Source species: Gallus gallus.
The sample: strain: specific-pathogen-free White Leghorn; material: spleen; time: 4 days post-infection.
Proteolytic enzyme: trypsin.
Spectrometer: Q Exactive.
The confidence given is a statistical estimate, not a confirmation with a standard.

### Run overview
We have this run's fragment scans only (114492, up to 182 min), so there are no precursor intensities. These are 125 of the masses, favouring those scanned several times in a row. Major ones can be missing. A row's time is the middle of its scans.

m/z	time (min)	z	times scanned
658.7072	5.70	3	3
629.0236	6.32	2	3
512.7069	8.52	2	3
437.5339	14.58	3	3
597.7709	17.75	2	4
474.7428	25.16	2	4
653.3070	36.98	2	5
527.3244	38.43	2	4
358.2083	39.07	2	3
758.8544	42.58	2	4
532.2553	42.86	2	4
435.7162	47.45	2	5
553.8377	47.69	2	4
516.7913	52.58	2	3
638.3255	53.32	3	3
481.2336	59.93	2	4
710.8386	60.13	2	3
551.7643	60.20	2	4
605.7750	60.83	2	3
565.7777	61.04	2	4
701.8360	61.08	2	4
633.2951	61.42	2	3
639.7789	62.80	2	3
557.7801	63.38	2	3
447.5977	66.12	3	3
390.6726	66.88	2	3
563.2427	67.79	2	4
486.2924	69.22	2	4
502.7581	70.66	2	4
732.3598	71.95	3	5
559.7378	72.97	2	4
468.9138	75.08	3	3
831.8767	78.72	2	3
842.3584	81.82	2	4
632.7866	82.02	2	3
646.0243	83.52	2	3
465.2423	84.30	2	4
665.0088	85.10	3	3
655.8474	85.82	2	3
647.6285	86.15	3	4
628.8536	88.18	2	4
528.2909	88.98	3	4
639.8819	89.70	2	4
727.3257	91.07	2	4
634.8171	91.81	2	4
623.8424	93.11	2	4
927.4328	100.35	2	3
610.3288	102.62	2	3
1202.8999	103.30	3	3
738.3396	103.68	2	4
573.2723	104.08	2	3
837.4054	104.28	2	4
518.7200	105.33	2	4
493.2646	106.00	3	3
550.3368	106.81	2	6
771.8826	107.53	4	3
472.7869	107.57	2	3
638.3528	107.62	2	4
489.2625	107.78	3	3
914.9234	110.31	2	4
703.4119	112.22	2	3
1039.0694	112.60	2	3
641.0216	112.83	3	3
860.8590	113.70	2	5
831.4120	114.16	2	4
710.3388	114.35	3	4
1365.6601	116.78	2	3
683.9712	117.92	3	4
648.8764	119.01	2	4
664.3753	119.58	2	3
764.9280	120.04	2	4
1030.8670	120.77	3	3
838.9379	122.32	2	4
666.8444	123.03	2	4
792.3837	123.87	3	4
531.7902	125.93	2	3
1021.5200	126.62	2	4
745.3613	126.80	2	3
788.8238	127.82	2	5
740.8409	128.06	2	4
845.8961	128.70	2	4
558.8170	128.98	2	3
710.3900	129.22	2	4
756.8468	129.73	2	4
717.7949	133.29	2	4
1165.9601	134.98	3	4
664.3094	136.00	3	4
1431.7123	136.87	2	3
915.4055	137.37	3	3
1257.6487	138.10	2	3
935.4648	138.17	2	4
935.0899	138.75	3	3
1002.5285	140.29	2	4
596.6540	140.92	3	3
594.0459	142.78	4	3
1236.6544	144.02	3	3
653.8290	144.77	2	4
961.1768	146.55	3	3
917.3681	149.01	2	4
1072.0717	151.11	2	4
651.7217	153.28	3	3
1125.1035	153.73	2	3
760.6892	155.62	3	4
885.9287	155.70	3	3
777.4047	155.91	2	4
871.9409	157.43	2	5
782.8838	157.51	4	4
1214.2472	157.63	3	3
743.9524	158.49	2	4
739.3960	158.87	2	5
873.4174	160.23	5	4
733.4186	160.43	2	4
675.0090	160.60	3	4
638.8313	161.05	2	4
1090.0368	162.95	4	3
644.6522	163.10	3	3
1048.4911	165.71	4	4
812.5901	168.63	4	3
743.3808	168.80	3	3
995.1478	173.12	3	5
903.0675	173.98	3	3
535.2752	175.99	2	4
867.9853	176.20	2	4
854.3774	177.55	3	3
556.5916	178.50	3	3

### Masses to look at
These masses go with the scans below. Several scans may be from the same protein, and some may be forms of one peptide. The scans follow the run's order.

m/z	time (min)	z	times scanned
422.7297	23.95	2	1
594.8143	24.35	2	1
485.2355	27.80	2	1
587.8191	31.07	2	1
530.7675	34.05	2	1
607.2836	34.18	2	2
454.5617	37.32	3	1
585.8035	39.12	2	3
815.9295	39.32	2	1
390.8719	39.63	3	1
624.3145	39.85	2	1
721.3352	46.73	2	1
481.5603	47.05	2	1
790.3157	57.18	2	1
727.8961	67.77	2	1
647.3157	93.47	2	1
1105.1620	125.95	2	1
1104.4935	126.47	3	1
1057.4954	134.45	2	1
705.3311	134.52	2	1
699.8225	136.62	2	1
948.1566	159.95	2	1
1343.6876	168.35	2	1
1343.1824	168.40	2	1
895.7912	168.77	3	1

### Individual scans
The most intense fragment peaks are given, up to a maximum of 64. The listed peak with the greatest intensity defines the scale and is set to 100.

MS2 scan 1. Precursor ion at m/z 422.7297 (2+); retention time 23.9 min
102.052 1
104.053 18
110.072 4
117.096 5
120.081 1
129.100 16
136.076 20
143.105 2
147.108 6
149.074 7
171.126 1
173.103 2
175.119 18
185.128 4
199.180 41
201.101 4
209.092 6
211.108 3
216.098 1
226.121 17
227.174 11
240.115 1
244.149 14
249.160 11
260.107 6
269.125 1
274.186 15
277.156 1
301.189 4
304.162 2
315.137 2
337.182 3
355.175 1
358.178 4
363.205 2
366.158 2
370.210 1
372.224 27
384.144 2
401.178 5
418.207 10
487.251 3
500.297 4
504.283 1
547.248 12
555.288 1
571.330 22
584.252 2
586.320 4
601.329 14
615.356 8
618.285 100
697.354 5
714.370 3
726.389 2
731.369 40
Marked peaks:
y1 175.12
y2 304.16
y3 418.21
y4 547.25
y5 618.29
y6 731.37
b2 227.17
y3-NH3 401.18
a2 199.18
int. LA 185.13
Proposed peptide: ILAENER
Confidence: almost certain, 99%
From: Lamin-B1 (LMNB1, P14731)

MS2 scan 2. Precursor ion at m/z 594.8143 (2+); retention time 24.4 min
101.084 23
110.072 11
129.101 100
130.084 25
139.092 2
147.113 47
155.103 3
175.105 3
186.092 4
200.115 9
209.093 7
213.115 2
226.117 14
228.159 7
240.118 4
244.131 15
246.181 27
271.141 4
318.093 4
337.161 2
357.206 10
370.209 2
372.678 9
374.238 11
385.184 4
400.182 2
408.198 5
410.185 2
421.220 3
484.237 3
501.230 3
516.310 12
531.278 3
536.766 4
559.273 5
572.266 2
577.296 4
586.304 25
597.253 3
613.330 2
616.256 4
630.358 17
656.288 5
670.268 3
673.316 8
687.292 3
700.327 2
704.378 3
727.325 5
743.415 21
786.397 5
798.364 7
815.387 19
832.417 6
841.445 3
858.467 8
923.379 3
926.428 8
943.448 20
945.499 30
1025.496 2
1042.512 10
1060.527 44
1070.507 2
Marked peaks:
y1 147.11
y2 246.18
y3 374.24
y5 516.31
y6 630.36
y8 858.47
y9 945.50
y10 1060.53
b2 244.13
b5 559.27
b6 673.32
b6^2 337.16
b7^2 372.68
b8 815.39
b8^2 408.20
b9 943.45
b10 1042.51
y1-H2O 129.10
y1-NH3 130.08
y6-NH3 613.33
y8-NH3 841.45
y8-NH3^2 421.22
b2-H2O 226.12
b6-NH3 656.29
b7-NH3 727.33
b8-NH3 798.36
b9-NH3 926.43
b10-NH3 1025.50
a5 531.28
precursor-NH3^2 586.30
int. AAQ 271.14
int. DSD 318.09
int. LNAA 370.21
int. NAAQ 385.18
Proposed peptide: KDSDLNAAQVK
Confidence: almost certain, 99%
From: Lamin-B1 (LMNB1, P14731)

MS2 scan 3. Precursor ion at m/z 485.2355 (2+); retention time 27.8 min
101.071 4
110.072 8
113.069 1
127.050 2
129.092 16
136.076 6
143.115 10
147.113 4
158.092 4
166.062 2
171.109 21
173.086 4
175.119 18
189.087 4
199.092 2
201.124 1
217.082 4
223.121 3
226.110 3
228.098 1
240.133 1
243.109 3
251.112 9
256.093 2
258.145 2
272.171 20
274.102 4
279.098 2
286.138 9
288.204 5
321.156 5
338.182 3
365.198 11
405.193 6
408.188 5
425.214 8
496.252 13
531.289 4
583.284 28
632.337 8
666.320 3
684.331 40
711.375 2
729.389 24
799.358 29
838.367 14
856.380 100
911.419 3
Marked peaks:
y1 175.12
y2 338.18
y3 425.21
y4 496.25
y5 583.28
y6 684.33
y7 799.36
y8 856.38
b3 286.14
y1-NH3 158.09
y2-NH3 321.16
y3-NH3 408.19
y6-H2O 666.32
y8-H2O 838.37
a3 258.15
int. TS 189.09
int. DT 217.08
int. GDT-H2O 256.09
int. GDT 274.10
immonium Y 136.08
Proposed peptide: IGDTSASYR
Confidence: almost certain, 99%
From: Lamin-B1 (LMNB1, P14731)

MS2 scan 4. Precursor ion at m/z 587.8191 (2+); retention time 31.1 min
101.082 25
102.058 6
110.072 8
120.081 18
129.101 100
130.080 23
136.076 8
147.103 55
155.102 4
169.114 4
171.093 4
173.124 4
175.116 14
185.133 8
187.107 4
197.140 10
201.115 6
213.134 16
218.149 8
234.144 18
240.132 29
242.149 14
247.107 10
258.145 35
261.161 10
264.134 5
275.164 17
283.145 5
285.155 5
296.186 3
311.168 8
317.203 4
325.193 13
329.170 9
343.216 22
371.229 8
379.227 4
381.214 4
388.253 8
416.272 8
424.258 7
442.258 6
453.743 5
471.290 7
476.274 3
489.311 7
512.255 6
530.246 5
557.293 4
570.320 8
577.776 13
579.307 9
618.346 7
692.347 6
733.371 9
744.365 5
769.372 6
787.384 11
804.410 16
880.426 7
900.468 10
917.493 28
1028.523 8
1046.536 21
Marked peaks:
y3 388.25
y5 618.35
y6 733.37
y7 804.41
y8 917.49
y9 1046.54
b2 258.15
b3 371.23
b5 557.29
b7 787.38
b8 900.47
b9 1028.52
y1-H2O 129.10
y4-H2O 471.29
b2-H2O 240.13
b4-H2O 424.26
b7-H2O 769.37
precursor-NH3^2 579.31
Proposed peptide: KELADETLQK
Confidence: almost certain, 99%
From: Lamin-B1 (LMNB1, P14731)

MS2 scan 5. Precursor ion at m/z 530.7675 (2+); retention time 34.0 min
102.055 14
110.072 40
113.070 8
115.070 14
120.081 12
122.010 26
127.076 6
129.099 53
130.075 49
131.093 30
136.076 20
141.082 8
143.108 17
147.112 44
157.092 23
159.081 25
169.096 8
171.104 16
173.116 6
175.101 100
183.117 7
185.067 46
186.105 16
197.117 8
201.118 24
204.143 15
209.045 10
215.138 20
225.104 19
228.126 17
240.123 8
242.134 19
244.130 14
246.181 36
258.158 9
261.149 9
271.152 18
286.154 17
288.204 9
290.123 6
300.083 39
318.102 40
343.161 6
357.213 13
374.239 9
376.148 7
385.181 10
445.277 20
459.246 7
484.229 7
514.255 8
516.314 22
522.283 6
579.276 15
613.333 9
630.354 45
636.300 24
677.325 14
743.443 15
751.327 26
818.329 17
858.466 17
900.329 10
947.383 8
Relative to scan 2, the neutral mass is about 128.09 Da lighter. The peaks in common include scan 2's y1, y2, y3, y5, y6 and y8.
Marked peaks:
y1 147.11
y2 246.18
y3 374.24
y4 445.28
y5 516.31
y6 630.35
y7 743.44
y8 858.47
y3-NH3 357.21
y6-NH3 613.33
b3-H2O 300.08
int. DLN 343.16
int. NAAQ 385.18
Proposed peptide: DSDLNAAQVK
Confidence: almost certain, 99%
From: Lamin-B1 (LMNB1, P14731)

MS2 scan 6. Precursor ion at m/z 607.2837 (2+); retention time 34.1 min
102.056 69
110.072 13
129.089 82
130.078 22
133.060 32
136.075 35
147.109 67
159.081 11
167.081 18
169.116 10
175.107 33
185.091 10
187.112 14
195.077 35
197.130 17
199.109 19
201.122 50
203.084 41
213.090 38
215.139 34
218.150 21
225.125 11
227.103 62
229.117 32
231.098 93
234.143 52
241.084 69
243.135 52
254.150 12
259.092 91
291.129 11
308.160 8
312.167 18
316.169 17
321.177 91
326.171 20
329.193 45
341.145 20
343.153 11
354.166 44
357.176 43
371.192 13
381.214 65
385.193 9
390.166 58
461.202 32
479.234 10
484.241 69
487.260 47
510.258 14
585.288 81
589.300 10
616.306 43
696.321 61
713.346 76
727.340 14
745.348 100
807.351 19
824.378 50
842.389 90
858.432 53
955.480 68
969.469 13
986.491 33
Marked peaks:
y2 234.14
y3 321.18
y4 484.24
y5 585.29
y6 713.35
y6^2 357.18
y7 842.39
y8 955.48
b2 259.09
y6-NH3 696.32
y7-H2O 824.38
b2-H2O 241.08
b3-H2O 354.17
a1 102.06
a2 231.10
int. EL-CO 215.14
int. EL-H2O 225.13
int. EL 243.14
int. LEQ 371.19
immonium Y 136.08
Proposed peptide: EELEQTYSSK
Confidence: almost certain, 99%
From: Lamin-B1 (LMNB1, P14731)

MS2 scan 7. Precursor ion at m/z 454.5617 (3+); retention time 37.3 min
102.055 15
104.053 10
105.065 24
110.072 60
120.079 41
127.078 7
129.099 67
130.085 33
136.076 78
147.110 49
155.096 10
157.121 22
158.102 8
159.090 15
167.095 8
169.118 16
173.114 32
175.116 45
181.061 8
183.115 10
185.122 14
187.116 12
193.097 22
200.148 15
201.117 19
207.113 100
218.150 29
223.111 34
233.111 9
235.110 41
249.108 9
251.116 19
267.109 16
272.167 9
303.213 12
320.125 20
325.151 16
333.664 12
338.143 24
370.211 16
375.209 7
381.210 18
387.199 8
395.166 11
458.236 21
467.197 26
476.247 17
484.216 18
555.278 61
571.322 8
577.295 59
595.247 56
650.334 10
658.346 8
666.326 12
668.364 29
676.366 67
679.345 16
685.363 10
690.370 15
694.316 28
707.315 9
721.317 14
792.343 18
Marked peaks:
y1 147.11
y2 218.15
y3 381.21
y5 555.28
y6 668.36
b3 338.14
b4 467.20
b5 595.25
b6 694.32
y1-NH3 130.09
y7-H2O^2 375.21
int. HEQ 395.17
immonium E 102.06
immonium H 110.07
immonium Y 136.08
Proposed peptide: AEHEQVLSSYAK
Confidence: almost certain, 99%
From: Lamin-B1 (LMNB1, P14731)

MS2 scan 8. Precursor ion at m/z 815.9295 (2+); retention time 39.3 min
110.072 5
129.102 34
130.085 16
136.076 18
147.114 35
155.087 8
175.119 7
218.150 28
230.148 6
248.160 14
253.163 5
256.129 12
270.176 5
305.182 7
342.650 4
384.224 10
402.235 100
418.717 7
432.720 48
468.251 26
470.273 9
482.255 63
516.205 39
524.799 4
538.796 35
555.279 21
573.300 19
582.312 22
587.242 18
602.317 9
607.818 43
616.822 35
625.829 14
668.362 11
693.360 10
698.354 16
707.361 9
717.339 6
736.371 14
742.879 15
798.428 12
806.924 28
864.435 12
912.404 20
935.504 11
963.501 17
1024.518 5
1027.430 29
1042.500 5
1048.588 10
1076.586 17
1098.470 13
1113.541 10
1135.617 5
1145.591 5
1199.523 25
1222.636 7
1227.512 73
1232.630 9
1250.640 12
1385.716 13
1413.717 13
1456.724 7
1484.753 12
Against scan 7, the neutral mass is about 269.18 Da heavier. Recurring here: that scan's y1, y2, y5 and y6. Moved by the same mass: that scan's b4 to 736.37 (b6 here), b5 to 864.44 (b7 here), b6 to 963.50 (b8 here).
Marked peaks:
y1 147.11
y2 218.15
y5 555.28
y6 668.36
b4 470.27
b6 736.37
b7 864.44
b7^2 432.72
b8 963.50
b8^2 482.26
b9 1076.59
b9^2 538.80
b10^2 582.31
b11 1250.64
b11^2 625.83
b12 1413.72
b12^2 707.36
b13 1484.75
b13^2 742.88
y1-H2O 129.10
y1-NH3 130.09
b11-H2O 1232.63
b11-H2O^2 616.82
b12-H2O^2 698.35
a8 935.50
a9 1048.59
a12 1385.72
precursor-H2O^2 806.92
immonium H 110.07
immonium Y 136.08
Proposed peptide: LRAEHEQVLSSYAK
Confidence: almost certain, 99%
From: Lamin-B1 (LMNB1, P14731)
Probable second peptide in the scan: RDEDAPLDDAEPGTK, 2+, precursor 814.87. Ions: y2 248.16, y3 305.18, y4 402.24, b4 516.21, b5 587.24, y6 602.32, y7 717.34, b8 912.40, b9 1027.43, y10 1042.50, b10 1098.47, y11 1113.54, b11 1227.51

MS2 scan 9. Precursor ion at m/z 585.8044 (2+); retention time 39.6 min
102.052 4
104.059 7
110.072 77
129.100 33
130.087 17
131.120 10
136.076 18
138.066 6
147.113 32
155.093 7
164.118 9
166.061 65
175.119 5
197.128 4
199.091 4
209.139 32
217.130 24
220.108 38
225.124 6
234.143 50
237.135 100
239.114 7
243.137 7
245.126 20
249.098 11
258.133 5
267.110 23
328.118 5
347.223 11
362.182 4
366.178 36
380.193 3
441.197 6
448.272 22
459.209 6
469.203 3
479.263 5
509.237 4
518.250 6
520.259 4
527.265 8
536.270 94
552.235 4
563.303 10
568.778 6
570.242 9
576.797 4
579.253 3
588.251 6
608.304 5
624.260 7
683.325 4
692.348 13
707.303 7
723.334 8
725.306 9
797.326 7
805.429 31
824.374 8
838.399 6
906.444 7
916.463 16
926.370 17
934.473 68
Marked peaks:
y1 147.11
y2 234.14
y4 448.27
y5 563.30
y6 692.35
y7 805.43
y8 934.47
y9^2 536.27
b2 237.14
b3 366.18
b4 479.26
b5 608.30
b6 723.33
b7 824.37
y1-NH3 130.09
y8-H2O 916.46
y9-H2O^2 527.27
a2 209.14
precursor-H2O^2 576.80
int. HE-CO 239.11
int. HE-H2O 249.10
int. HE 267.11
int. HEL-H2O 362.18
int. HEL 380.19
int. LEDT 459.21
int. HELE 509.24
immonium H 110.07
Proposed peptide: VHELEDTLSK
Confidence: almost certain, 99%
From: Lamin-B1 (LMNB1, P14731)

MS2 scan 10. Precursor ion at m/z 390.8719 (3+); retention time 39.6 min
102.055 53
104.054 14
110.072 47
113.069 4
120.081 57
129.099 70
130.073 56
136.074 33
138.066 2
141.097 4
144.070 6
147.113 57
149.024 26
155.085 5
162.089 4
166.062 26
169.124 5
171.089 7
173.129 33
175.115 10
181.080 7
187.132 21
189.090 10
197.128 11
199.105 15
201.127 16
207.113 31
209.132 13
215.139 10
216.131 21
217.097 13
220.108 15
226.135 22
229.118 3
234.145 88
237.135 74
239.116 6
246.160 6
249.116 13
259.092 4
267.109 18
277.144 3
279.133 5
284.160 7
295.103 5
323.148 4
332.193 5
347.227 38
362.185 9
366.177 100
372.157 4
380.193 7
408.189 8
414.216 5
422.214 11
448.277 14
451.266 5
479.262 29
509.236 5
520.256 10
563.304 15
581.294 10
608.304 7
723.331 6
The same neutral mass as scan 9, at another charge and at about the same time. The peaks in common include scan 9's b3, b4, b5, b6, y1, y2, y4 and y5.
Marked peaks:
y1 147.11
y2 234.15
y3 347.23
y4 448.28
y5 563.30
b2 237.14
b3 366.18
b4 479.26
b5 608.30
b6 723.33
a4 451.27
int. HEL-H2O 362.19
int. HEL 380.19
int. HELE 509.24
immonium E 102.06
immonium H 110.07
Proposed peptide: VHELEDTLSK
Confidence: almost certain, 99%
From: Lamin-B1 (LMNB1, P14731)

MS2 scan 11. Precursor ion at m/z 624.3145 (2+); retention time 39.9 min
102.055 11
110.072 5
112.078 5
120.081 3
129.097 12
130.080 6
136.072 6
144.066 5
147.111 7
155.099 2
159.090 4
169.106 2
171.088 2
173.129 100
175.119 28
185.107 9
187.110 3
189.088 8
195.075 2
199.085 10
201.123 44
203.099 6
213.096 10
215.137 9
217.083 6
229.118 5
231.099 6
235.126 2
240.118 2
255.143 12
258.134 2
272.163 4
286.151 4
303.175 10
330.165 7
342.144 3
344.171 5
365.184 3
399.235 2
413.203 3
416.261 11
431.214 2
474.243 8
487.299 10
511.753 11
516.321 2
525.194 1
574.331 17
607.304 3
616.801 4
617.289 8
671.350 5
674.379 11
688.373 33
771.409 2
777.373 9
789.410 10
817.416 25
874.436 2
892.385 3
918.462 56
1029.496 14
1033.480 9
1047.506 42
Marked peaks:
y1 175.12
y2 303.18
y3 416.26
y4 487.30
y5 574.33
y6 688.37
y7 817.42
y8 918.46
y9 1047.51
b2 201.12
b3 330.17
b4 431.21
y2-NH3 286.15
y3-NH3 399.24
y6-NH3 671.35
y9-H2O 1029.50
b4-H2O 413.20
a2 173.13
int. ET 231.10
int. SAL 272.16
immonium E 102.06
Proposed peptide: SLETENSALQR
Confidence: almost certain, 99%
From: Lamin-B1 (LMNB1, P14731)

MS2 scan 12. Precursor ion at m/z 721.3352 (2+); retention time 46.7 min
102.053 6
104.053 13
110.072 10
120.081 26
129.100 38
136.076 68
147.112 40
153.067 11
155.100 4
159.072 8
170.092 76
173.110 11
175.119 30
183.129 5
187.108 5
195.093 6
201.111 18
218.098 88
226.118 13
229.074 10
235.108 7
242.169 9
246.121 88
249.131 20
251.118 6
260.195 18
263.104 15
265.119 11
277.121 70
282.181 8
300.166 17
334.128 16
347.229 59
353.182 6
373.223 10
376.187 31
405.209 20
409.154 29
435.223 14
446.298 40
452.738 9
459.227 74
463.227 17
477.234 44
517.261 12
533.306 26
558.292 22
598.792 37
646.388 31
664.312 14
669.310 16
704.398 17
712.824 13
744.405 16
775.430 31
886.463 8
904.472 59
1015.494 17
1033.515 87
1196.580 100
Marked peaks:
y1 175.12
y3 405.21
y4 533.31
y5 646.39
y6 775.43
y7 904.47
y7^2 452.74
y8 1033.52
y8^2 517.26
y9 1196.58
y9^2 598.79
y10^2 664.31
b3 409.15
y7-H2O 886.46
a2 218.10
precursor-NH3^2 712.82
immonium M 104.05
immonium Y 136.08
Proposed peptide: NMYEEEIKETR
Confidence: almost certain, 99%
From: a variant or close relative of Lamin-B1 (LMNB1, P14731)

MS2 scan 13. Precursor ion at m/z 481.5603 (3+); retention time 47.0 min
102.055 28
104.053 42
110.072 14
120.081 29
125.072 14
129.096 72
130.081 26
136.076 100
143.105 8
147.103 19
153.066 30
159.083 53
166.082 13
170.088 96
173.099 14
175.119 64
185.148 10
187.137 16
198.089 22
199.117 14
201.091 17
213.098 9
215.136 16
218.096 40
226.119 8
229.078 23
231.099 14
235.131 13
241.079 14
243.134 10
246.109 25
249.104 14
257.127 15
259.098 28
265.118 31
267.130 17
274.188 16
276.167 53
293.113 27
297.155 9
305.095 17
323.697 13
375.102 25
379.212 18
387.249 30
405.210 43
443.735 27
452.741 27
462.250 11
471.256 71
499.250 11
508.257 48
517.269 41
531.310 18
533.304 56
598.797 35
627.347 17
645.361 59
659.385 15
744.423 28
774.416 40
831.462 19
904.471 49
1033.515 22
Marked peaks:
y1 175.12
y2 276.17
y3 405.21
y4 533.30
y5^2 323.70
y7 904.47
y7^2 452.74
y8 1033.52
y9^2 598.80
y6-H2O^2 379.21
y7-H2O^2 443.74
y8-H2O^2 508.26
a2 218.10
immonium E 102.06
immonium M 104.05
immonium Y 136.08
Proposed peptide: NMYEEEIKETR with an M+1 precursor
Confidence: almost certain, 99%
From: a variant or close relative of Lamin-B1 (LMNB1, P14731)

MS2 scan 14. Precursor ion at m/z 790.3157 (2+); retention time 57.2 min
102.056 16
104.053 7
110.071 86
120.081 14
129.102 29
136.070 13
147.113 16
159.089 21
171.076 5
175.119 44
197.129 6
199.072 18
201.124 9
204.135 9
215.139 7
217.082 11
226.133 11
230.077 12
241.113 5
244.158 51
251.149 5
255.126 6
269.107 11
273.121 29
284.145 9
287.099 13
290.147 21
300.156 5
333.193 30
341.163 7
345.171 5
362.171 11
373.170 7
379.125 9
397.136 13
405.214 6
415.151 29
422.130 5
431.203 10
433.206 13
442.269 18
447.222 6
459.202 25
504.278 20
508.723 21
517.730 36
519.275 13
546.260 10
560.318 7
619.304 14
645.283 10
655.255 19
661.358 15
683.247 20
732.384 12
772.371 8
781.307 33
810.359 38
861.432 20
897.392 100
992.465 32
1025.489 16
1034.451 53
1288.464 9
Marked peaks:
y1 175.12
y5 560.32
y6 661.36
y7 810.36
y8 897.39
y9 1034.45
y9^2 517.73
b2 199.07
b4 415.15
b6 683.25
y9-H2O^2 508.72
b4-H2O 397.14
a2 171.08
a6 655.26
precursor-H2O^2 781.31
int. TV 201.12
int. SE 217.08
int. MH-CO 241.11
int. MH 269.11
immonium E 102.06
immonium M 104.05
immonium H 110.07
Proposed peptide: [Gln->pyro-Glu]-QSSEMHSC[Methylthio]TANTVR
Confidence: almost certain, 99%
From: Lamin-B1 (LMNB1, P14731)
Probable second peptide in the scan: DNGSTLMEIDGDKGK, 2+, precursor 790.37. Ions: y1 147.11, y2 204.14, b2 230.08, b3 287.10, y5 504.28, y6 619.30, y8 861.43

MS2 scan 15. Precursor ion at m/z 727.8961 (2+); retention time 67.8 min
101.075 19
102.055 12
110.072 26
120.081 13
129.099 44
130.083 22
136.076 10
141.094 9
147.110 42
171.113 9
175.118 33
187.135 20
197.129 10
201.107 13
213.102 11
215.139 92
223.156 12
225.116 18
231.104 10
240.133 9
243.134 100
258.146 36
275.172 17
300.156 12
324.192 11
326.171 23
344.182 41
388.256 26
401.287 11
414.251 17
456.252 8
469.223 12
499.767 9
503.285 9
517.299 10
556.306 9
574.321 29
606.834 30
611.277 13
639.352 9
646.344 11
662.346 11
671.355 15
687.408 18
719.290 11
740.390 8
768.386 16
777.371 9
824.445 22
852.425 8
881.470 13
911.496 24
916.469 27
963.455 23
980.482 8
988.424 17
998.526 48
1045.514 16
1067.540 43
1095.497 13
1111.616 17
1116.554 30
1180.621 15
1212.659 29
Marked peaks:
y2 275.17
y3 388.26
y4 503.29
y5 574.32
y6 687.41
y8 911.50
y8^2 456.25
y9 998.53
y9^2 499.77
y10 1111.62
y10^2 556.31
y11 1212.66
y11^2 606.83
y12^2 671.36
b2 243.13
b3 344.18
b7 768.39
b8 881.47
b10 1067.54
b11 1180.62
y2-NH3 258.15
y12-H2O^2 662.35
b3-H2O 326.17
a2 215.14
a7 740.39
int. IAD 300.16
immonium E 102.06
immonium H 110.07
Proposed peptide: IETLSSHIADIQK
Confidence: almost certain, 99%
From: Lamin-B1 (LMNB1, P14731)

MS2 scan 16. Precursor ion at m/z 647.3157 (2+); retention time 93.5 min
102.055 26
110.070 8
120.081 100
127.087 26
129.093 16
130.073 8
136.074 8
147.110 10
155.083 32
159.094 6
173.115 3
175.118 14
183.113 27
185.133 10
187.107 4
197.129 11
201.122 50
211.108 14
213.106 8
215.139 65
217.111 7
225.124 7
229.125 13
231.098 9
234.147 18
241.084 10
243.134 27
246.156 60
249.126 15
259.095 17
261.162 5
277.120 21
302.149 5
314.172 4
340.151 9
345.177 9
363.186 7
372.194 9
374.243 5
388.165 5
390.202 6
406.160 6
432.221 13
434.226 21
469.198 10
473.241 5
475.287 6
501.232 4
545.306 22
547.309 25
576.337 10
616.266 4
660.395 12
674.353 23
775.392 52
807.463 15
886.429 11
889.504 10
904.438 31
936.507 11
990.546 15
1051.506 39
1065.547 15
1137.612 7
Marked peaks:
y1 175.12
y2 246.16
y4 432.22
y5 545.31
y6 674.35
y7 775.39
y8 904.44
y9 1051.51
b2 243.13
b3 390.20
y8-H2O 886.43
b2-H2O 225.12
b3-H2O 372.19
b4-H2O 501.23
a1 102.06
a2 215.14
int. ET 231.10
int. LF 261.16
int. FE 277.12
int. ELA 314.17
immonium F 120.08
Proposed peptide: ELFETELADAR
Confidence: highly likely, 90%
From: Lamin-B1 (LMNB1, P14731)
Probable second peptide in the scan: GPFTDVVTTNLK, 2+, precursor 646.35. Ions: b2 155.08, b3 302.15, y3 374.24, y4 475.29, y5 576.34, y8 889.50, y9 990.55, y10 1137.61

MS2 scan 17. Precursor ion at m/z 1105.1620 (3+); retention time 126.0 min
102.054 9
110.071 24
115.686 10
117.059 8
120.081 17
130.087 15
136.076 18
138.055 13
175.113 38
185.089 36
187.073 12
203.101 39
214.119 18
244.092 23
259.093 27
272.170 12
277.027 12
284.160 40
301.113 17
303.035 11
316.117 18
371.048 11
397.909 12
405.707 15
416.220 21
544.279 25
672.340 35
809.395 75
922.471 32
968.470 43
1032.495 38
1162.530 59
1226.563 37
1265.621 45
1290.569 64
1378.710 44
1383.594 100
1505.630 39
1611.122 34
Marked peaks:
y2 272.17
y5 544.28
y6 672.34
y7 809.40
y8 922.47
y11 1265.62
y12 1378.71
y17^2 968.47
y21^2 1226.56
y26^2 1505.63
b2 203.10
b4 416.22
b2-H2O 185.09
b3-H2O 284.16
int. VN 214.12
int. NE 244.09
int. EE 259.09
int. NEG 301.11
immonium E 102.05
immonium H 110.07
Proposed peptide: TTVNEGEEEEEEGEEEILEDVIHQQGSPR with an M+2 precursor
Confidence: highly likely, 90%
From: Lamin-B1 (LMNB1, P14731)

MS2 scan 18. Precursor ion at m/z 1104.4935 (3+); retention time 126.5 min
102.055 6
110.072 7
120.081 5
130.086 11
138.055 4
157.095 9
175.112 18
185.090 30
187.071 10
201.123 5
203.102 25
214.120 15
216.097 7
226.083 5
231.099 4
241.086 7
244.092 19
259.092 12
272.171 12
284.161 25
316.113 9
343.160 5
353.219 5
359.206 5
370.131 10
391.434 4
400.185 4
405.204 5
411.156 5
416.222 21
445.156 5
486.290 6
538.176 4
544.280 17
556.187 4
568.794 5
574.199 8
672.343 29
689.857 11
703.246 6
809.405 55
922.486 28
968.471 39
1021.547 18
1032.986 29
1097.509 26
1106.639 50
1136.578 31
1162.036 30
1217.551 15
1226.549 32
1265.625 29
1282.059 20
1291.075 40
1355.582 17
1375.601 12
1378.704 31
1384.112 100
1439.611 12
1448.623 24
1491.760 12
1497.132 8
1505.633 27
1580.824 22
Marked peaks:
y2 272.17
y3 359.21
y5 544.28
y6 672.34
y7 809.41
y7^2 405.20
y8 922.49
y9 1021.55
y10 1136.58
y10^2 568.79
y11 1265.63
y12 1378.70
y12^2 689.86
y17^2 968.47
y18^2 1032.99
y19^2 1097.51
y20^2 1162.04
y21^2 1226.55
y22^2 1291.08
y23^2 1355.58
y24^2 1384.11
y26^2 1505.63
b2 203.10
b4 416.22
b25^2 1448.62
y21-H2O^2 1217.55
y22-H2O^2 1282.06
y26-NH3^2 1497.13
b2-H2O 185.09
b3-H2O 284.16
b24-H2O^2 1375.60
b25-H2O^2 1439.61
int. EG 187.07
int. TV 201.12
int. VN 214.12
int. NE-CO 216.10
int. NE-H2O 226.08
int. EE-CO 231.10
int. NE 244.09
int. EE 259.09
int. EGE 316.11
int. VNE 343.16
int. EGEE 445.16
immonium E 102.06
immonium H 110.07
Proposed peptide: TTVNEGEEEEEEGEEEILEDVIHQQGSPR
Confidence: almost certain, 99%
From: Lamin-B1 (LMNB1, P14731)

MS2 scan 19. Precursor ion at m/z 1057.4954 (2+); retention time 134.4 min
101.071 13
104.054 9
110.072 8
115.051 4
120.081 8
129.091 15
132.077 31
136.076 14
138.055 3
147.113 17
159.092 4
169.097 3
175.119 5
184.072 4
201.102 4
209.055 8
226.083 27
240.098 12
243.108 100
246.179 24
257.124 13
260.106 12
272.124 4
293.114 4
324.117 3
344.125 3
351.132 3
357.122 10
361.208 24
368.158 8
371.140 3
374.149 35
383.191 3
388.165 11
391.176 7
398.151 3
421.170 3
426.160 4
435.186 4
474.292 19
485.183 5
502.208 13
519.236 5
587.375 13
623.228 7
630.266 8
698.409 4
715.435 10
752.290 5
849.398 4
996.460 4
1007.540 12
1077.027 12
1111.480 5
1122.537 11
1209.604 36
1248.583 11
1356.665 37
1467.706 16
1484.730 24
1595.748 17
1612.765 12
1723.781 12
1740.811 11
Marked peaks:
y1 147.11
y2 246.18
y3 361.21
y4 474.29
y5 587.38
y6 715.44
y8 1007.54
y10 1209.60
y11 1356.67
y12 1484.73
b2 243.11
b3 374.15
b4 502.21
b5 630.27
y6-NH3 698.41
y12-NH3 1467.71
y13-NH3 1595.75
b2-NH3 226.08
b3-NH3 357.12
b4-NH3 485.18
int. QQ 257.12
int. QM 260.11
int. YE 293.11
int. QMQ 388.17
int. YEQ 421.17
immonium Q 101.07
immonium M 104.05
immonium F 120.08
immonium Y 136.08
Proposed peptide: NQMQQQFSDYEQLLDVK
Confidence: almost certain, 99%
From: Lamin-B1 (LMNB1, P14731)

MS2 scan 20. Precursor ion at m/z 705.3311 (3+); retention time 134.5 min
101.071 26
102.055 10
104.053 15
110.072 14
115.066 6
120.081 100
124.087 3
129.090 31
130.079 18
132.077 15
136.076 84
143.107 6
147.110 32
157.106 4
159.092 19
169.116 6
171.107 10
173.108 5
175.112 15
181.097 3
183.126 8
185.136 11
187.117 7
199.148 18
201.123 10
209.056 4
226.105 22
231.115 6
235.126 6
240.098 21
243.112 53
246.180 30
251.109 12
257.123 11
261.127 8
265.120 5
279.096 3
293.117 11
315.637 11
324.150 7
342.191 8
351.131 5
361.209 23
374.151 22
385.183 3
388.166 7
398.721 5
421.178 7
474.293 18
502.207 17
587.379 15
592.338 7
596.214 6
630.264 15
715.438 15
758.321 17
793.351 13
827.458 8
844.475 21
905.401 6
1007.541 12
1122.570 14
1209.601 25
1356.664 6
The same neutral mass as scan 19, in a different charge state and at about the same time. Recurring here: that scan's y2, y3, y4, y5, y6, y8, y10 and y11.
Marked peaks:
y1 147.11
y2 246.18
y3 361.21
y4 474.29
y5 587.38
y6 715.44
y7 844.48
y8 1007.54
y9 1122.57
y10 1209.60
y11 1356.66
b2 243.11
b3 374.15
b4 502.21
b5 630.26
b6 758.32
b7 905.40
y7-NH3 827.46
int. QQ 257.12
int. DY 279.10
int. QQQ 385.18
int. QMQ 388.17
immonium Q 101.07
immonium E 102.06
immonium M 104.05
immonium F 120.08
immonium Y 136.08
Proposed peptide: NQMQQQFSDYEQLLDVK
Confidence: almost certain, 99%
From: Lamin-B1 (LMNB1, P14731)

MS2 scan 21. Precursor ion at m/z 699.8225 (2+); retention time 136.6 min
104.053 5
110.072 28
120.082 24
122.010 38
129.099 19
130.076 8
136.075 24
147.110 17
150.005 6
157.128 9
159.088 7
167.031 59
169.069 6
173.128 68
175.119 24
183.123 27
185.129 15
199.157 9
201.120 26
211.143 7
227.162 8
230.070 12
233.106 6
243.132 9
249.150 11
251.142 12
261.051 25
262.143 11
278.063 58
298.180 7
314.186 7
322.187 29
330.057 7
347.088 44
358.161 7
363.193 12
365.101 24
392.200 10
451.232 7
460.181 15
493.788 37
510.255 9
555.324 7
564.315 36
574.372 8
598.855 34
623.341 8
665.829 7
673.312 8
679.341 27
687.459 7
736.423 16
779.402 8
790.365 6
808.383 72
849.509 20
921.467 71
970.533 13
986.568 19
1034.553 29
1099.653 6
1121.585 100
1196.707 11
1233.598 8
Marked peaks:
y1 175.12
y2 322.19
y3 451.23
y4 564.32
y5 679.34
y6 808.38
y7 921.47
y8 1034.55
y9 1121.59
b2 278.06
b3-H2O 347.09
a1 122.01
int. IE 243.13
int. IED 358.16
immonium F 120.08
Proposed peptide: C[Methylthio]QSLIEDLEFR
Confidence: almost certain, 99%
From: Lamin-B1 (LMNB1, P14731)

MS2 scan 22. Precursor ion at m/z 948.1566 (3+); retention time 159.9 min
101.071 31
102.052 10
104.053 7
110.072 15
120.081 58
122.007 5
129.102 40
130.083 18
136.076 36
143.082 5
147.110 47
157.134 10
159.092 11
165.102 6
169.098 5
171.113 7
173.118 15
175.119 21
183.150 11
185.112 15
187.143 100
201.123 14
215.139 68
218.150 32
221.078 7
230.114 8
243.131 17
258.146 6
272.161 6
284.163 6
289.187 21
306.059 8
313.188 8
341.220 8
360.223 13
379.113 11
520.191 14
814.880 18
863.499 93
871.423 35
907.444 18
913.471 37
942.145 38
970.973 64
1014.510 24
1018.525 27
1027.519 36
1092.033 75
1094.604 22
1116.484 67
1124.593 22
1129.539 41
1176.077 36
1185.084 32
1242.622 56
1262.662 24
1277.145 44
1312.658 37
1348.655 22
Marked peaks:
y1 147.11
y2 218.15
y3 289.19
y4 360.22
y16^2 863.50
b9 1116.48
b13^2 814.88
b14^2 871.42
b16^2 970.97
b17^2 1027.52
b18^2 1092.03
b20^2 1185.08
b22^2 1277.15
b23^2 1312.66
y1-H2O 129.10
y2-NH3 201.12
y3-NH3 272.16
b20-H2O^2 1176.08
precursor-NH3^3 942.15
int. AA 143.08
int. QIA 313.19
immonium Q 101.07
Proposed peptide: RSQEEELEDLRDQIAQLEVSLAAAK with an M+1 precursor
Confidence: highly likely, 90%
From: Lamin-B1 (LMNB1, P14731)

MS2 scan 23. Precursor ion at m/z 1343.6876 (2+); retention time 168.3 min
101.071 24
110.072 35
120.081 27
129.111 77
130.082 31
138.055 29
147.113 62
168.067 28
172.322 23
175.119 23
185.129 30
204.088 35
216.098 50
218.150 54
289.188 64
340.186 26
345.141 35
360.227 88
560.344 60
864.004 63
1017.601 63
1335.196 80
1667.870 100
Marked peaks:
y1 147.11
y2 218.15
y3 289.19
y4 360.23
y6 560.34
b2 216.10
b3 345.14
immonium Q 101.07
Proposed peptide: SQEEELEDLRDQIAQLEVSLAAAK with an M+1 precursor
Confidence: highly likely, 90%
From: Lamin-B1 (LMNB1, P14731)

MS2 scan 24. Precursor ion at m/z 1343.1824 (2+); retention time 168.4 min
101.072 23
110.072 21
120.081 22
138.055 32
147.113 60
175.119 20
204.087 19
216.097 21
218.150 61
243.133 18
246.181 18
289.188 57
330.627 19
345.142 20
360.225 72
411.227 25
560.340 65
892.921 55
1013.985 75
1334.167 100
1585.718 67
Marked peaks:
y1 147.11
y2 218.15
y3 289.19
y4 360.23
y6 560.34
b2 216.10
b3 345.14
b13 1585.72
b15^2 892.92
b17^2 1013.99
precursor-H2O^2 1334.17
int. EL 243.13
immonium Q 101.07
Proposed peptide: SQEEELEDLRDQIAQLEVSLAAAK
Confidence: highly likely, 90%
From: Lamin-B1 (LMNB1, P14731)

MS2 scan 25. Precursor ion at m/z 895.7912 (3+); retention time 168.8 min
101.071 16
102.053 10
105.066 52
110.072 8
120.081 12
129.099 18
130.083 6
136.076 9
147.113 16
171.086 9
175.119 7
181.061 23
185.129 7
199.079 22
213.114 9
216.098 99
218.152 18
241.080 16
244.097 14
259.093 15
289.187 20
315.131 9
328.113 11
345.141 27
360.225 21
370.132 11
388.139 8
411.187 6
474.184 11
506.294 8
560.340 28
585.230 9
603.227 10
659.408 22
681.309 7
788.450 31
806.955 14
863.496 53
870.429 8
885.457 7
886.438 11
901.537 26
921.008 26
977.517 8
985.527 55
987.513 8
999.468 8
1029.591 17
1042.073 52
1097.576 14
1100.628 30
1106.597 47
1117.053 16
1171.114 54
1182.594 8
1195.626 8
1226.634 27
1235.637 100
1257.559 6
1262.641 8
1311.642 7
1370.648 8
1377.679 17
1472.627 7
The same neutral mass as scan 24, at another charge and at about the same time. The peaks in common include scan 24's b2, b3, y1, y2, y3, y4 and y6.
Marked peaks:
y1 147.11
y2 218.15
y3 289.19
y4 360.23
y6 560.34
y7 659.41
y8 788.45
y9 901.54
y10 1029.59
y11 1100.63
y15^2 806.96
y16^2 863.50
y17^2 921.01
y18^2 985.53
y19^2 1042.07
y20^2 1106.60
y21^2 1171.11
y22^2 1235.64
b2 216.10
b3 345.14
b4 474.18
b5 603.23
y10-H2O^2 506.29
y22-H2O^2 1226.63
b3-NH3 328.11
int. IA 185.13
int. EE-H2O 241.08
int. EE 259.09
immonium Q 101.07
Proposed peptide: SQEEELEDLRDQIAQLEVSLAAAK
Confidence: almost certain, 99%
From: Lamin-B1 (LMNB1, P14731)

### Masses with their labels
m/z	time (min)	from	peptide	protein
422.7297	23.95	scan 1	ILAENER	LMNB1
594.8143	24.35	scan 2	KDSDLNAAQVK	LMNB1
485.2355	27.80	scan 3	IGDTSASYR	LMNB1
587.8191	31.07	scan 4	KELADETLQK	LMNB1
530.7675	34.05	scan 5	DSDLNAAQVK	LMNB1
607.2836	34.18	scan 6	EELEQTYSSK	LMNB1
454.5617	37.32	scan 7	AEHEQVLSSYAK	LMNB1
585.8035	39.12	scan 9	VHELEDTLSK	LMNB1
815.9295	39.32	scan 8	LRAEHEQVLSSYAK	LMNB1
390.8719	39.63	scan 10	VHELEDTLSK	LMNB1
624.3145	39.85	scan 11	SLETENSALQR	LMNB1
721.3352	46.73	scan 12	NMYEEEIKETR	a variant or close relative of LMNB1
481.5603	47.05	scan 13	NMYEEEIKETR with an M+1 precursor	a variant or close relative of LMNB1
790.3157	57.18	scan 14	[Gln->pyro-Glu]-QSSEMHSC[Methylthio]TANTVR	LMNB1
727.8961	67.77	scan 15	IETLSSHIADIQK	LMNB1
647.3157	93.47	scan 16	ELFETELADAR	LMNB1
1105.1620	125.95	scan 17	TTVNEGEEEEEEGEEEILEDVIHQQGSPR with an M+2 precursor	LMNB1
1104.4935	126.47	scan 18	TTVNEGEEEEEEGEEEILEDVIHQQGSPR	LMNB1
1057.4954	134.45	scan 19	NQMQQQFSDYEQLLDVK	LMNB1
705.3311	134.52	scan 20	NQMQQQFSDYEQLLDVK	LMNB1
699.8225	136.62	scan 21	C[Methylthio]QSLIEDLEFR	LMNB1
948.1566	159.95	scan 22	RSQEEELEDLRDQIAQLEVSLAAAK with an M+1 precursor	LMNB1
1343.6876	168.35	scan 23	SQEEELEDLRDQIAQLEVSLAAAK with an M+1 precursor	LMNB1
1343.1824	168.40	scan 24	SQEEELEDLRDQIAQLEVSLAAAK	LMNB1
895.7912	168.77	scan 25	SQEEELEDLRDQIAQLEVSLAAAK	LMNB1

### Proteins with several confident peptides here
- Scans 1, 2, 3, 4, 5, 6, 7, 8, 9, 10, 11, 12, 13, 14, 15, 16, 17, 18, 19, 20, 21, 22, 23, 24 and 25: 19 peptides of Lamin-B1 (LMNB1, P14731) or of its close relatives.